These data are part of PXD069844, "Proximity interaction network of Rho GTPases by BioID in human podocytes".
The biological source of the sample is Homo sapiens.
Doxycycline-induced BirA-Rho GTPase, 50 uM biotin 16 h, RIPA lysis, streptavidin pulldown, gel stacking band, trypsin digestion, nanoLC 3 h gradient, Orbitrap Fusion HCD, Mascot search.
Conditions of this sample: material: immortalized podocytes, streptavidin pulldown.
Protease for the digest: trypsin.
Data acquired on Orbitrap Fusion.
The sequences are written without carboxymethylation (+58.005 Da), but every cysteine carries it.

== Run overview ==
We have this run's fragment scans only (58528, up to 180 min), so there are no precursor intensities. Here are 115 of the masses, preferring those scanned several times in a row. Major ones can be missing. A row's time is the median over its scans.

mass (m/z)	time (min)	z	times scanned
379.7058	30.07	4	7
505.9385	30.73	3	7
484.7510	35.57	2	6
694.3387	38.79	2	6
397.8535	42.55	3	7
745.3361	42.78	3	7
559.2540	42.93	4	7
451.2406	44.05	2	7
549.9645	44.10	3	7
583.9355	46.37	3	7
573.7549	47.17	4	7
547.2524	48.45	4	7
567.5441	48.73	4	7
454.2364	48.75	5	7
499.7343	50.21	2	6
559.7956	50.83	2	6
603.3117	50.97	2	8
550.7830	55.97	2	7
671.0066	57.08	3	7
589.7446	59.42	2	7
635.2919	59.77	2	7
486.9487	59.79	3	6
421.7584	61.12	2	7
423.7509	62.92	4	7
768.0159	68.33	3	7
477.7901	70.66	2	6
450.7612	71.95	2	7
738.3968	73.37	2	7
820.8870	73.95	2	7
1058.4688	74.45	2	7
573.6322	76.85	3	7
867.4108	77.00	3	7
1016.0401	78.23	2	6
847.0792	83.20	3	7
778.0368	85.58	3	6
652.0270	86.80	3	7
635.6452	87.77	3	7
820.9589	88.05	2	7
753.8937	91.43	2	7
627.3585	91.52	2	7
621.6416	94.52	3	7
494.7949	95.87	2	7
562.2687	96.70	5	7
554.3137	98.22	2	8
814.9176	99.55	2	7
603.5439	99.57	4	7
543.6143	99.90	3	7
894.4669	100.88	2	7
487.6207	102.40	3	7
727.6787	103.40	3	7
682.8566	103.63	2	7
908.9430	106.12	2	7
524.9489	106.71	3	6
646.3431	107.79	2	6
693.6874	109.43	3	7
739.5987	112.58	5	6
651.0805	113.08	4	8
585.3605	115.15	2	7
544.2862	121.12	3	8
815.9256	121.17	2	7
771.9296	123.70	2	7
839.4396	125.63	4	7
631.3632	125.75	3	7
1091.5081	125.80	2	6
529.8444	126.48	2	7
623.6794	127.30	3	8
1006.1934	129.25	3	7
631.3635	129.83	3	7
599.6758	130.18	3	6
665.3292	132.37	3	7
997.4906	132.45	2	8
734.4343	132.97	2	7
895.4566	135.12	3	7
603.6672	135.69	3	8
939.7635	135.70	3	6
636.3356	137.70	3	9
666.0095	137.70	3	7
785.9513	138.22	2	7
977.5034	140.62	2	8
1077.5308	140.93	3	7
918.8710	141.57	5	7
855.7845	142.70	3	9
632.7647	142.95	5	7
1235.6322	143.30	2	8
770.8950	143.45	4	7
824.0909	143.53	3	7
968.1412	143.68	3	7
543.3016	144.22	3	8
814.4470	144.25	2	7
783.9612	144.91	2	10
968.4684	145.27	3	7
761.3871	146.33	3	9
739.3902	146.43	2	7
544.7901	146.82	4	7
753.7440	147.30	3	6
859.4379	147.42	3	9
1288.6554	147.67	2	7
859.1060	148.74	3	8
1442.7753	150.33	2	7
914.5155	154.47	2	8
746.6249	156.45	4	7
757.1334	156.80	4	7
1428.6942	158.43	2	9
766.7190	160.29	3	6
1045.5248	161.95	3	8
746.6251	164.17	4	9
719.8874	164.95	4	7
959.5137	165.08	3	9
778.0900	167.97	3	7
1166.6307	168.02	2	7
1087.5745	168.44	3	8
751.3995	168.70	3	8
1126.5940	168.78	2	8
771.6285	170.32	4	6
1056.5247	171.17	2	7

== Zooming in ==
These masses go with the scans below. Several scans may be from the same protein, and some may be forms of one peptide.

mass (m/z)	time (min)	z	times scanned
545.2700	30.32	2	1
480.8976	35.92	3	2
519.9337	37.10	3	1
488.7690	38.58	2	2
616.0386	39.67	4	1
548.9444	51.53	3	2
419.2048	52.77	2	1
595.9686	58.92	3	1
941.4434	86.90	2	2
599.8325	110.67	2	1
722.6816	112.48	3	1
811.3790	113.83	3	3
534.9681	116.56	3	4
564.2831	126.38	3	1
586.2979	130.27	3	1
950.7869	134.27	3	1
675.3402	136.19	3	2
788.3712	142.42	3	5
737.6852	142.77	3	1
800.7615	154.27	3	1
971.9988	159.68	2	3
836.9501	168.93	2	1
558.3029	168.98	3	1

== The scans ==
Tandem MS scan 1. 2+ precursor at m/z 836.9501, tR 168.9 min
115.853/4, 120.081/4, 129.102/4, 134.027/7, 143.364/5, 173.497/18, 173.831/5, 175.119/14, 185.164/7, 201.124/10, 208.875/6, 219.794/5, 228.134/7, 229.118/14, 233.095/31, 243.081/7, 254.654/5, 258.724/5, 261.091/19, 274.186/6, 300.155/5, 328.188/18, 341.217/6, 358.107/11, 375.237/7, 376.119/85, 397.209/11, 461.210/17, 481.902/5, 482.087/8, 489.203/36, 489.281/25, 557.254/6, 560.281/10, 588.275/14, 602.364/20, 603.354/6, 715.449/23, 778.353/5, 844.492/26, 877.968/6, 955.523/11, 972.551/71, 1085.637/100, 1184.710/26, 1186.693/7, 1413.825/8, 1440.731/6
Peptide: CVDLVIQELINTVR [confident]
Peak assignments: a1 (134.03); y1 (175.12); internal TV (201.12); internal IN (228.13); internal DL (229.12); a2 (233.10); b2-H2O (243.08); b2 (261.09); y2 (274.19); internal VDL (328.19); internal VIQ (341.22); b3-H2O (358.11); y3 (375.24); b3 (376.12); a4 (461.21); b4 (489.20); y4 (489.28); a5 (560.28); b5 (588.28); y5 (602.36); y6 (715.45); y7 (844.49); y8-NH3 (955.52); y8 (972.55); y9 (1085.64); y10 (1184.71)

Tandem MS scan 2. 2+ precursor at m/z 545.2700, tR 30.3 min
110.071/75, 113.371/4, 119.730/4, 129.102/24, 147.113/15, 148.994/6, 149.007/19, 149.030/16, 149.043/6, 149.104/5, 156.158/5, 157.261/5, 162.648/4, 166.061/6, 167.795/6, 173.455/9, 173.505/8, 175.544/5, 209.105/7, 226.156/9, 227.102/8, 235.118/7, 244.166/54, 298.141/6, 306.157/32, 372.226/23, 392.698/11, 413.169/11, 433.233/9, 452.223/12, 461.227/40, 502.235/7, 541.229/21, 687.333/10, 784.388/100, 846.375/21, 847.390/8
Peptide: PAHPEADGAPK [confident]
Peak assignments: H immonium (110.07); y1-H2O (129.10); y1 (147.11); internal AH (209.11); y2-H2O (226.16); internal PE (227.10); internal HP (235.12); y2 (244.17); internal PEA (298.14); b3 (306.16); y4 (372.23); y8^2+ (392.70); internal PEAD (413.17); y9-H2O^2+ (452.22); y9^2+ (461.23); internal PEADGA (541.23); y7 (687.33); y8 (784.39); b9 (846.38)

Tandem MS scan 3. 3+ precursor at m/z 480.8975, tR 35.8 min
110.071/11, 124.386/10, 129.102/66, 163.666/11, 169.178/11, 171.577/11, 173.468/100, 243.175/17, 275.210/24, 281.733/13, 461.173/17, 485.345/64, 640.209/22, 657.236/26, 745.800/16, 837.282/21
Peptide: [Gln->pyro-Glu]-QETHCQSTPLKK [fairly confident]
Peak assignments: H immonium (110.07); y1-H2O (129.10); y4^2+ (243.18); y2 (275.21); b4-H2O (461.17); y4 (485.35); b5 (640.21); b7-H2O (837.28)

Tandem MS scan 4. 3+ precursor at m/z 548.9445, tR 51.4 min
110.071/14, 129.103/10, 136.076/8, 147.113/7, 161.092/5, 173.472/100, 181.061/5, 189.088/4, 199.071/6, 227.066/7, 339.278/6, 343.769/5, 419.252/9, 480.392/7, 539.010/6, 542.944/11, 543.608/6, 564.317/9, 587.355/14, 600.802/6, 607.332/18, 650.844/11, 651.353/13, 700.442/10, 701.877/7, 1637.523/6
Peptide: QDTSSSTTHLAQQLK [fairly confident]
Peak assignments: H immonium (110.07); y1-H2O (129.10); y1 (147.11); b2-NH3 (227.07); y7^2+ (419.25); precursor-H2O^3+ (542.94); y5 (587.36); y11^2+ (607.33); y12^2+ (650.84); y6 (700.44)

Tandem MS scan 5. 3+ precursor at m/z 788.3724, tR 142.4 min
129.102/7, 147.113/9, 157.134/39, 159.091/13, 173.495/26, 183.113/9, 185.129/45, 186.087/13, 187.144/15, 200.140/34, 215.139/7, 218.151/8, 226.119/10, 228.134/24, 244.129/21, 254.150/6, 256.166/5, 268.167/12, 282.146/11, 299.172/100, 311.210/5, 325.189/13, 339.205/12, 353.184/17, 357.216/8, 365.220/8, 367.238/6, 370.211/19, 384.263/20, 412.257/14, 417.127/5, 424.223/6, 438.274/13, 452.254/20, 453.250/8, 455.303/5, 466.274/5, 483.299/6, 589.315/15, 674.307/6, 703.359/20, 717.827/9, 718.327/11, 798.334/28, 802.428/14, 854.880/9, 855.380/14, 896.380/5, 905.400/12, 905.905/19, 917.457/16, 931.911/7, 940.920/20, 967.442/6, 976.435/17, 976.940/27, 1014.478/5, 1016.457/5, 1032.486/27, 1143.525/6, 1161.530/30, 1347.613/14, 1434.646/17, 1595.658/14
Peptide: LANLAATICSWEDDVNHSFAK [confident]
Peak assignments: y1-H2O (129.10); y1 (147.11); a2 (157.13); W immonium (159.09); y3^2+ (183.11); b2 (185.13); internal AN (186.09); internal TI-CO (187.14); y2-H2O (200.14); internal TI (215.14); y2 (218.15); internal AAT-H2O (226.12); internal NL (228.13); internal AAT (244.13); internal LAA (256.17); b3-NH3 (282.15); b3 (299.17); internal LAAT (357.22); y3 (365.22); internal ANLA (370.21); a4 (384.26); b4 (412.26); y4 (452.25); a5 (455.30); b5-NH3 (466.27); b5 (483.30); y5 (589.32); y11^2+ (674.31); y6 (703.36); y12^2+ (717.83); y12^2+ 13C (718.33); y13^2+ (798.33); y7 (802.43); y14^2+ (854.88); y14^2+ 13C (855.38); y15-H2O^2+ (896.38); y15^2+ (905.40); y15^2+ 13C (905.91); y8 (917.46); y16-H2O^2+ (931.91); y16^2+ (940.92); y17-H2O^2+ (967.44); y17^2+ (976.44); y17^2+ 13C (976.94); y9-H2O (1014.48); y9 (1032.49); y10-H2O (1143.53); y10 (1161.53); y11 (1347.61); y12 (1434.65); y13 (1595.66)

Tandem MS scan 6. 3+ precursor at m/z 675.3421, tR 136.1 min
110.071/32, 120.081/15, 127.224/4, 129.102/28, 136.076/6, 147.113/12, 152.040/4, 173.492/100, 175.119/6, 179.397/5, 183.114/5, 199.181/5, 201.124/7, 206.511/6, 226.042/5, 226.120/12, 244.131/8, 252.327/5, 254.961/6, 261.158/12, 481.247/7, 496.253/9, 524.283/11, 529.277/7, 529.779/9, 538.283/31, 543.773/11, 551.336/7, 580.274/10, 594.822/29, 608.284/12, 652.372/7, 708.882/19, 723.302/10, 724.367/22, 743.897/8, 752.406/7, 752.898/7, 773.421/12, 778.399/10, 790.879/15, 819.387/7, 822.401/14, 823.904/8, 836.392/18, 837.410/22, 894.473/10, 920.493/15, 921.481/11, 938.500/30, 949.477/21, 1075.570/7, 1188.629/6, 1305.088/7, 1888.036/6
Peptide: [Gln->pyro-Glu]-QRLDIDLTHLIDSCVNK [confident]
Peak assignments: H immonium (110.07); y1-H2O (129.10); y1 (147.11); y2-NH3 (244.13); y2 (261.16); b4 (496.25); b9-H2O^2+ (529.28); b9-NH3^2+ (529.78); b9^2+ (538.28); y9^2+ (543.77); b10^2+ (594.82); y5 (608.28); b12^2+ (708.88); y6 (723.30); b6 (724.37); b13-NH3^2+ (743.90); b13^2+ (752.41); y14^2+ (822.40); b14-H2O^2+ (823.90); y7 (836.39); b8-H2O (920.49); b8-NH3 (921.48); b8 (938.50); y8 (949.48); b9 (1075.57); b10 (1188.63)

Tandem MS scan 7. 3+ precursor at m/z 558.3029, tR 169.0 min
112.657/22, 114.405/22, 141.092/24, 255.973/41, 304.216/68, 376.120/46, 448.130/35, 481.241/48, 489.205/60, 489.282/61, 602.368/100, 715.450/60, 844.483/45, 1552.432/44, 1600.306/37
Same neutral mass as scan 1, in a different charge state and at about the same time. The peaks in common include that scan's b3, b4, y4, y5 and y6.
Peptide: CVDLVIQELINTVR [fairly confident]
Peak assignments: b3 (376.12); b4 (489.21); y4 (489.28); y5 (602.37); y6 (715.45)

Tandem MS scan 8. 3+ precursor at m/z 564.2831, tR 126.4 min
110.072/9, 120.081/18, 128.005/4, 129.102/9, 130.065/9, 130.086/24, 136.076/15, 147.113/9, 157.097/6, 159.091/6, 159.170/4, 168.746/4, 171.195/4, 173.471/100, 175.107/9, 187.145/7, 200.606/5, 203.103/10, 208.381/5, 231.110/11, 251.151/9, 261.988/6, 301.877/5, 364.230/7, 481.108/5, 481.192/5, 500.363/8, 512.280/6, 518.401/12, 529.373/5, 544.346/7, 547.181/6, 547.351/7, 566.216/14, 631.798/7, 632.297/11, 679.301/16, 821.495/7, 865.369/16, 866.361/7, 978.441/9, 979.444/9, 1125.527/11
Peptide: TTLLHFIADICEEK [confident]
Peak assignments: H immonium (110.07); F immonium (120.08); y1-H2O (129.10); y1-NH3 (130.09); y1 (147.11); a2 (175.11); b2 (203.10); y4 (566.22); y10^2+ (631.80); y5 (679.30); y7 (865.37); y8 (978.44); y8 13C (979.44); y9 (1125.53)

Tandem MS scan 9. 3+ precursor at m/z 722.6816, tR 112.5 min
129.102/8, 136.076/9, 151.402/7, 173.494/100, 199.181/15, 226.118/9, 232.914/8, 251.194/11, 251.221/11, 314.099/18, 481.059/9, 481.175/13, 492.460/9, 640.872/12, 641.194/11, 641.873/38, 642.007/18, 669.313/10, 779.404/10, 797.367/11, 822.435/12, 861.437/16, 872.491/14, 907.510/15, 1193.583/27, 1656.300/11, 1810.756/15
Peptide: DSELASQNKPLWQCYLGR [tentative]
Peak assignments: Y immonium (136.08); b3-H2O (314.10); y5 (669.31); y6 (797.37); y14^2+ (861.44); y9 (1193.58)

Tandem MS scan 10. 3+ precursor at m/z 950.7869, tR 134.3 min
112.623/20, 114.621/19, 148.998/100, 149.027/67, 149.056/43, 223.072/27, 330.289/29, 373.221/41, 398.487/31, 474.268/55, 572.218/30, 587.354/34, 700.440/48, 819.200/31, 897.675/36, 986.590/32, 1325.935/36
Peptide: SSLQYSSPAPDGCGDQTLGDLLLTPTR [tentative]
Peak assignments: y3 (373.22); y4 (474.27); y5 (587.35); y6 (700.44)

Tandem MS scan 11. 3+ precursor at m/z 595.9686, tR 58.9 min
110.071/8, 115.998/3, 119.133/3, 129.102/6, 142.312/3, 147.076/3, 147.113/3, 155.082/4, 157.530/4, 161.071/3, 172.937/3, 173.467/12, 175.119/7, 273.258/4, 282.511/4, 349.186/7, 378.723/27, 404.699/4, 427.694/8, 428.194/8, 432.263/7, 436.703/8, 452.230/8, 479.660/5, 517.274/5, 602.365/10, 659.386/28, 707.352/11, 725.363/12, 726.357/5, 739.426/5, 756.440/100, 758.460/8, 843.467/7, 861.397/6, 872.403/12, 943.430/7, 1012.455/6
Peptide: SNIHSSVM[Oxidation]ASPGGLSAVR [confident]
Peak assignments: H immonium (110.07); internal PG (155.08); y1 (175.12); y8^2+ (378.72); b8-H2O^2+ (427.69); b8-NH3^2+ (428.19); y4 (432.26); b8^2+ (436.70); b4 (452.23); y6 (602.37); y7 (659.39); b7-H2O (707.35); b7 (725.36); y8-NH3 (739.43); y8 (756.44); y9 (843.47); b8 (872.40); b9 (943.43); b10-H2O (1012.46)

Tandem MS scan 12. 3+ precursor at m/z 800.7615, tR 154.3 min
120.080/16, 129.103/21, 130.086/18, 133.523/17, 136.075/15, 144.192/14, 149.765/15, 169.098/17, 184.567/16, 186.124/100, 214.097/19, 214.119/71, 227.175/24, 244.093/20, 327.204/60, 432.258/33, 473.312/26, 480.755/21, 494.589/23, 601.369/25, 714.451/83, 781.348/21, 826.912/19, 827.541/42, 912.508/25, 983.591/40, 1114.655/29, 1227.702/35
Peptide: NVILEVNEDM[Oxidation]LSEALIQNLVK [fairly confident]
Peak assignments: y1-H2O (129.10); y1-NH3 (130.09); a2 (186.12); b2 (214.12); internal IL (227.18); internal NE (244.09); b3 (327.20); y4 (473.31); y5 (601.37); y6 (714.45); y7 (827.54); y10 (1114.66)

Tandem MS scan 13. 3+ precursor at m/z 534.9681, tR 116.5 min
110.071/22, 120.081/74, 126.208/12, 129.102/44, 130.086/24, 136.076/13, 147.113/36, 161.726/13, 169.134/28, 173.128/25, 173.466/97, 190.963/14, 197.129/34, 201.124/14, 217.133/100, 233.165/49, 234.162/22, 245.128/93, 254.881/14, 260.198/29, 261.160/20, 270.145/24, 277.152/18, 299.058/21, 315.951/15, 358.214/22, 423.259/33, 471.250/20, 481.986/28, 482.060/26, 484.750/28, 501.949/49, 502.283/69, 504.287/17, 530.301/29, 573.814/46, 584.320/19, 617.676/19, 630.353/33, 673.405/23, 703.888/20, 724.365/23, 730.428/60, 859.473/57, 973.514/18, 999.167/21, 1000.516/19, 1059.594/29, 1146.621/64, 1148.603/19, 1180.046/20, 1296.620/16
Peptide: VPFLSSLEGHIYLK [confident]
Peak assignments: H immonium (110.07); F immonium (120.08); y1-H2O (129.10); y1-NH3 (130.09); Y immonium (136.08); y1 (147.11); a2 (169.13); b2 (197.13); y2 (260.20); internal PFL (358.21); y3 (423.26); y13^3+ (501.95); y13^3+ 13C (502.28); y9^2+ (530.30); y10^2+ (573.81); y11^2+ (630.35); y5 (673.41); y12^2+ (703.89); y6 (730.43); y7 (859.47); y9 (1059.59); y10 (1146.62)

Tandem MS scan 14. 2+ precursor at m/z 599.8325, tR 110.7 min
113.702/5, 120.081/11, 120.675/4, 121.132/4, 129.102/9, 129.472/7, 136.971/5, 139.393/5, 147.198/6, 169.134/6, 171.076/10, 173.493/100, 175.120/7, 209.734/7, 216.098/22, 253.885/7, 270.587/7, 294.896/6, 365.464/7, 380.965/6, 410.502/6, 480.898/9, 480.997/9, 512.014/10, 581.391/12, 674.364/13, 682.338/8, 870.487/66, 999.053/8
Peptide: SGALPVAWLER [fairly confident]
Peak assignments: y1 (175.12); b3 (216.10); y5 (674.36); y7 (870.49)

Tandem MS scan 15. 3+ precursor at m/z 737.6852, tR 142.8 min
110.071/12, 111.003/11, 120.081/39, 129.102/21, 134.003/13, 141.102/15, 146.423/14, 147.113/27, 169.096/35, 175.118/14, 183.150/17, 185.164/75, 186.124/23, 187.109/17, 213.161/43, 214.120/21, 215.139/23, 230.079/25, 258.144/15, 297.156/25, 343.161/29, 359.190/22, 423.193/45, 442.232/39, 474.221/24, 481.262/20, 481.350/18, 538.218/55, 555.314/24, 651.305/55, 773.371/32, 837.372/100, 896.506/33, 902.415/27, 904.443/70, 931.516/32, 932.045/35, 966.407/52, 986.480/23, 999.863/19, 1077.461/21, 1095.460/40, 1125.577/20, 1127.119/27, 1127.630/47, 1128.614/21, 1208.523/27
Peptide: VINDLFSDVLEEGELDM[Oxidation]EK [confident]
Peak assignments: F immonium (120.08); y1-H2O (129.10); y1 (147.11); a2 (185.16); b2 (213.16); internal ND (230.08); y2-H2O (258.14); internal IND (343.16); y3 (423.19); b4 (442.23); y4-CH4SO (474.22); y4 (538.22); b5 (555.31); y5 (651.31); y7-CH4SO (773.37); y7 (837.37); y8-CH4SO (902.42); b8 (904.44); y8 (966.41); b9-NH3 (986.48); y9-H2O (1077.46); y9 (1095.46); y10 (1208.52)

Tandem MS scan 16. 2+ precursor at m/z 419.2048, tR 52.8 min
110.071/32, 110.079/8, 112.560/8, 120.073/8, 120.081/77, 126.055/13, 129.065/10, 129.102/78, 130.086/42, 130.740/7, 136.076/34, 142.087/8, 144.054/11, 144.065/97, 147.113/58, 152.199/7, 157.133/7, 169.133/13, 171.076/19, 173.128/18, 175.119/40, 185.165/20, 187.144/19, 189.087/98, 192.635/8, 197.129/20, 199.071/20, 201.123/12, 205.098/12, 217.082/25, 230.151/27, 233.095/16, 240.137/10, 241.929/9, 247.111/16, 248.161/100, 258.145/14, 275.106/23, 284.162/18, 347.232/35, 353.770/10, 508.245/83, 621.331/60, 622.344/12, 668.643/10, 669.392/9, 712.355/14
Peptide: DTLCVTK [confident]
Peak assignments: y1-H2O (129.10); y1-NH3 (130.09); y1 (147.11); internal VT-CO (173.13); a2 (189.09); b2-H2O (199.07); internal VT (201.12); b2 (217.08); y2-H2O (230.15); internal LC-CO (247.11); y2 (248.16); internal LC (275.11); y3 (347.23); y4 (508.25); y5 (621.33)

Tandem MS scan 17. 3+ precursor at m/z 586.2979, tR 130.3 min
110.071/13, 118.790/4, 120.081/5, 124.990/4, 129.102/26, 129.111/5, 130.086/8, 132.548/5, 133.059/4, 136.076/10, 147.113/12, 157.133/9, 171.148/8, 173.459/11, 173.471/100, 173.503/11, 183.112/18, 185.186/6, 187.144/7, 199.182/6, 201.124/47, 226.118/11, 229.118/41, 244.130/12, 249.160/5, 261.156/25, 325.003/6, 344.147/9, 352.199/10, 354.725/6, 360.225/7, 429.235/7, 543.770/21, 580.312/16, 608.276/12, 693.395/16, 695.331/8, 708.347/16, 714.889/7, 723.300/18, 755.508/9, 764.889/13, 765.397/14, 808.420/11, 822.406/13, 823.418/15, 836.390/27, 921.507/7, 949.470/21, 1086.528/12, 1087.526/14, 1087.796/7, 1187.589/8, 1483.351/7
Relative to scan 6, the neutral mass is about 267.13 Da lighter. Recurring here: scan 6's y1, y2, y5, y6, y7, y8, y9^2+ and y14^2+. Moved by the same mass: that scan's b4 to 229.12 (b2 here), b9 to 808.42 (b7 here), b10 to 921.51 (b8 here).
Peptide: LDIDLTHLIDSCVNK [confident]
Peak assignments: H immonium (110.07); y1-H2O (129.10); y1-NH3 (130.09); y1 (147.11); a2 (201.12); b2 (229.12); y2-NH3 (244.13); y2 (261.16); internal DID (344.15); internal LTH (352.20); y3 (360.23); internal LIDS (429.24); y9^2+ (543.77); y5 (608.28); y12^2+ (708.35); y6 (723.30); y13^2+ (764.89); y13^2+ 13C (765.40); b7 (808.42); y14^2+ (822.41); y7 (836.39); b8 (921.51); y8 (949.47); y9 (1086.53); y9 13C (1087.53)

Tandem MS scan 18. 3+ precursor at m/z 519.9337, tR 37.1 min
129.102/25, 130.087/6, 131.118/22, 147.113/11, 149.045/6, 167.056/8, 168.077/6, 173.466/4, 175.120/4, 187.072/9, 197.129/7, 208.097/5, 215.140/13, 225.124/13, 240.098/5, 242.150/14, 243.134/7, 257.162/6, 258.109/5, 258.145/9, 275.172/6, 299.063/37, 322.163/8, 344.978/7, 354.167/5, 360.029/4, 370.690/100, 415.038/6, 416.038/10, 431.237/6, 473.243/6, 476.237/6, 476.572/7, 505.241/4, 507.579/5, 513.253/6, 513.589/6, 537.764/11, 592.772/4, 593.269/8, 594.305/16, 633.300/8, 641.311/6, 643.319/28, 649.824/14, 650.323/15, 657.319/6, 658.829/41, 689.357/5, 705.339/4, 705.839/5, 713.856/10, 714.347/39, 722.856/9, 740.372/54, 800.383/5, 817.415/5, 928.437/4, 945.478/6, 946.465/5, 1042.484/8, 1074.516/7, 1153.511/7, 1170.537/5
Peptide: LQELEQQREEQK [confident]
Peak assignments: y1-H2O (129.10); y1-NH3 (130.09); y1 (147.11); b2-NH3 (225.12); b2 (242.15); y2-H2O (257.16); y2-NH3 (258.15); y2 (275.17); b3-NH3 (354.17); y7^2+ (473.24); y8^2+ (537.76); y9^2+ (594.31); y10-H2O^2+ (649.82); y10-H2O^2+ 13C (650.32); y10^2+ (658.83); y5 (689.36); y11-H2O^2+ (713.86); y11-NH3^2+ (714.35); y11^2+ (722.86); y6-NH3 (800.38); y6 (817.42); y7 (945.48); y8 (1074.52)

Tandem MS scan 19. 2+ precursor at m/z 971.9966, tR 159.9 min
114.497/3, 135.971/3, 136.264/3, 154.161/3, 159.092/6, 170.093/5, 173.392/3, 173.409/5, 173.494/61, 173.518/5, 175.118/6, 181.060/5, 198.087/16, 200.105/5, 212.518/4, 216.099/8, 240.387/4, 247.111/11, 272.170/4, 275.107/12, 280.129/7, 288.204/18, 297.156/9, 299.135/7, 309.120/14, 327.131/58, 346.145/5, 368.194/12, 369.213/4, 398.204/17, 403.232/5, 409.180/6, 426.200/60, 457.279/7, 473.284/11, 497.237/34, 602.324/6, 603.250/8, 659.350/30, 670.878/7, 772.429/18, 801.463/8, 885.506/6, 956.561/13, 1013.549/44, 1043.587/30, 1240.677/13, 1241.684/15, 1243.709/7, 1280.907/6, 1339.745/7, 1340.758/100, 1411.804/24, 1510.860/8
Peptide: CLAQEVNIPDWIVDLR with an M+1 precursor [confident]
Peak assignments: W immonium (159.09); y1 (175.12); a2 (247.11); b2 (275.11); y2 (288.20); b3 (346.15); y3 (403.23); b5 (603.25); y6 (801.46); y8 (1013.55); y10 (1240.68); y10 13C (1241.68); y11 (1339.75); y11 13C (1340.76)

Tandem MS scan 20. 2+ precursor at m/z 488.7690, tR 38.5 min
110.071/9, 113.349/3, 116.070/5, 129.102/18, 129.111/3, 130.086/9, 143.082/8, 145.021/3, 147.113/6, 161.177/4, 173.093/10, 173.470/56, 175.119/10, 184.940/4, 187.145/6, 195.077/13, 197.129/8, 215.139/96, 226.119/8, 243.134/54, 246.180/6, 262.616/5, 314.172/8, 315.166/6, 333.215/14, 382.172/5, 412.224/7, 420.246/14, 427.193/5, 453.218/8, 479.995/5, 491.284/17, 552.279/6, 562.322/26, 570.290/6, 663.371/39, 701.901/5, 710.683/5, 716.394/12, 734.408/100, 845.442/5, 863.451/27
Peptide: LEATAASSVK [confident]
Peak assignments: y1-H2O (129.10); y1-NH3 (130.09); internal AA (143.08); y1 (147.11); internal AT (173.09); a2 (215.14); b2 (243.13); y2 (246.18); b3 (314.17); internal ATAA (315.17); y3 (333.22); y4 (420.25); y5 (491.28); y6 (562.32); y7 (663.37); y8-H2O (716.39); y8 (734.41); y9-H2O (845.44); y9 (863.45)

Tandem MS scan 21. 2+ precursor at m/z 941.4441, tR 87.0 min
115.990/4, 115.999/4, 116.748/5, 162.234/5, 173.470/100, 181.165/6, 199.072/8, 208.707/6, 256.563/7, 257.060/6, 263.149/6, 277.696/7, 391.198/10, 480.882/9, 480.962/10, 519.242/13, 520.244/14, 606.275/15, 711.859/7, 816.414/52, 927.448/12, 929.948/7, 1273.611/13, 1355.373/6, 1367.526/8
Peptide: [Gln->pyro-Glu]-QPLSEASNQQPLSGGEEK [tentative]
Peak assignments: b4-H2O (391.20); y5 (519.24); b5-H2O (520.24); y6 (606.28); y8 (816.41); y9-NH3 (927.45); y12 (1273.61)

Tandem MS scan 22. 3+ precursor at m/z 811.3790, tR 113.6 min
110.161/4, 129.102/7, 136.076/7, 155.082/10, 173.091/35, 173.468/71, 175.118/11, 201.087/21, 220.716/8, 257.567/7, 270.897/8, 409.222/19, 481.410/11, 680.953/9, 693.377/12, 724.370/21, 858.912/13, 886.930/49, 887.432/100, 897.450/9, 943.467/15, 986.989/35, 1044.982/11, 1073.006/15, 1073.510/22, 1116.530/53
Peptide: AESGDSLGSEDRDLLYSIDAYR [fairly confident]
Peak assignments: Y immonium (136.08); a2 (173.09); y1 (175.12); b2 (201.09); y3 (409.22); y6 (724.37); y15^2+ (886.93); y7 (887.43); y16^2+ (943.47); y17^2+ (986.99); y19^2+ (1073.01); y19^2+ 13C (1073.51); y20^2+ (1116.53)

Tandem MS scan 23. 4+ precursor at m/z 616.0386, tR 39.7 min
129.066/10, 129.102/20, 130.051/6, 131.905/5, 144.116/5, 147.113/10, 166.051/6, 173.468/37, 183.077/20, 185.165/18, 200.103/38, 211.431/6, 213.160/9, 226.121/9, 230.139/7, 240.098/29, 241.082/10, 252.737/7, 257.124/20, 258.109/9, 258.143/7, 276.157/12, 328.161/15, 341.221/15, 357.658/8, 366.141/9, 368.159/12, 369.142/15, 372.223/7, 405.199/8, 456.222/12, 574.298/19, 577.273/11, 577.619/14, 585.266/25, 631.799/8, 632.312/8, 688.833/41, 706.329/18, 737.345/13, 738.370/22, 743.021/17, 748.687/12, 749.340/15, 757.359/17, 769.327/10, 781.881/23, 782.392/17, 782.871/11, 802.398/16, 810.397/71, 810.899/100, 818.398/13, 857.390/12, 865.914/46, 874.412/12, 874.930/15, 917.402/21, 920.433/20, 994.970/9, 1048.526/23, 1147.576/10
Peptide: AQQQEEQGSVNDVKEEEKEEK [confident]
Peak assignments: y1-H2O (129.10); y1 (147.11); b2-NH3 (183.08); b2 (200.10); internal QE-H2O (240.10); internal QQ (257.12); internal QE (258.11); y2-H2O (258.14); y2 (276.16); b3 (328.16); y3 (405.20); b4 (456.22); y9^2+ (574.30); b5 (585.27); y10^2+ (631.80); y11^2+ (688.83); y12^2+ (738.37); y13^2+ (781.88); y14^2+ (810.40); y14^2+ 13C (810.90); y15-NH3^2+ (865.91); y15^2+ (874.41); y7 (920.43); y17-NH3^2+ (994.97); y8 (1048.53); y9 (1147.58)

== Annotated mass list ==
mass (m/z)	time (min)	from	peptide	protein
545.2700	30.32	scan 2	PAHPEADGAPK	AKAP17A
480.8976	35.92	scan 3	[Gln->pyro-Glu]-QETHCQSTPLKK	ANLN
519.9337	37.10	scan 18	LQELEQQREEQK	AKAP17A
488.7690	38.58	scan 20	LEATAASSVK	ANLN
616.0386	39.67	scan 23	AQQQEEQGSVNDVKEEEKEEK	LAS1L
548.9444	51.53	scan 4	QDTSSSTTHLAQQLK	ANLN
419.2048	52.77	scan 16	DTLCVTK	ANLN
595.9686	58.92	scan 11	SNIHSSVM[Oxidation]ASPGGLSAVR	ANLN
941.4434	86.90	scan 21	[Gln->pyro-Glu]-QPLSEASNQQPLSGGEEK (uncertain)	ANLN, if the peptide is right
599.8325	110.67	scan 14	SGALPVAWLER	GPAA1
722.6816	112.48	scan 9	DSELASQNKPLWQCYLGR (uncertain)	PDS5B, if the peptide is right
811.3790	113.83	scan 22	AESGDSLGSEDRDLLYSIDAYR	ANLN
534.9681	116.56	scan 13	VPFLSSLEGHIYLK	ANLN
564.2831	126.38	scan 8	TTLLHFIADICEEK	DIAPH2
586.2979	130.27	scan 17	LDIDLTHLIDSCVNK	DIAPH2
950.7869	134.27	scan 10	SSLQYSSPAPDGCGDQTLGDLLLTPTR (uncertain)	GART, if the peptide is right
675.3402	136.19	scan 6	[Gln->pyro-Glu]-QRLDIDLTHLIDSCVNK	DIAPH2
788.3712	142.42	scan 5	LANLAATICSWEDDVNHSFAK	ANLN
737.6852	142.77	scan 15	VINDLFSDVLEEGELDM[Oxidation]EK	ANLN
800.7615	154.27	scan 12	NVILEVNEDM[Oxidation]LSEALIQNLVK	DIAPH2
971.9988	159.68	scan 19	CLAQEVNIPDWIVDLR with an M+1 precursor	LAS1L
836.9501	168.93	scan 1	CVDLVIQELINTVR	DNM2
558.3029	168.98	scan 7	CVDLVIQELINTVR	DNM2

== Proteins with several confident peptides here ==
- Scans 2 and 18: 2 peptides of A-kinase anchor protein 17A (AKAP17A, Q02040). These scans cover residues 278-289 and 500-510 of its 695 residues.
- Scans 3, 4, 5, 11, 13, 15, 16, 20 and 22: 9 peptides of Anillin (ANLN, Q9NQW6). These scans cover residues 134-143, 202-222, 414-428, 465-476, 564-582, 656-677, 918-935, 962-975 and 1078-1084 of its 1124 residues. Scan 21 may belong here too.
- Scans 6, 8, 12 and 17: 4 peptides of Protein diaphanous homolog 2 (DIAPH2, O60879). These scans cover residues 471-487, 733-753 and 874-887 of its 1101 residues.
- Scans 19 and 23: 2 peptides of Ribosomal biogenesis protein LAS1L (LAS1L, Q9Y4W2). These scans cover residues 140-155 and 552-572 of its 734 residues.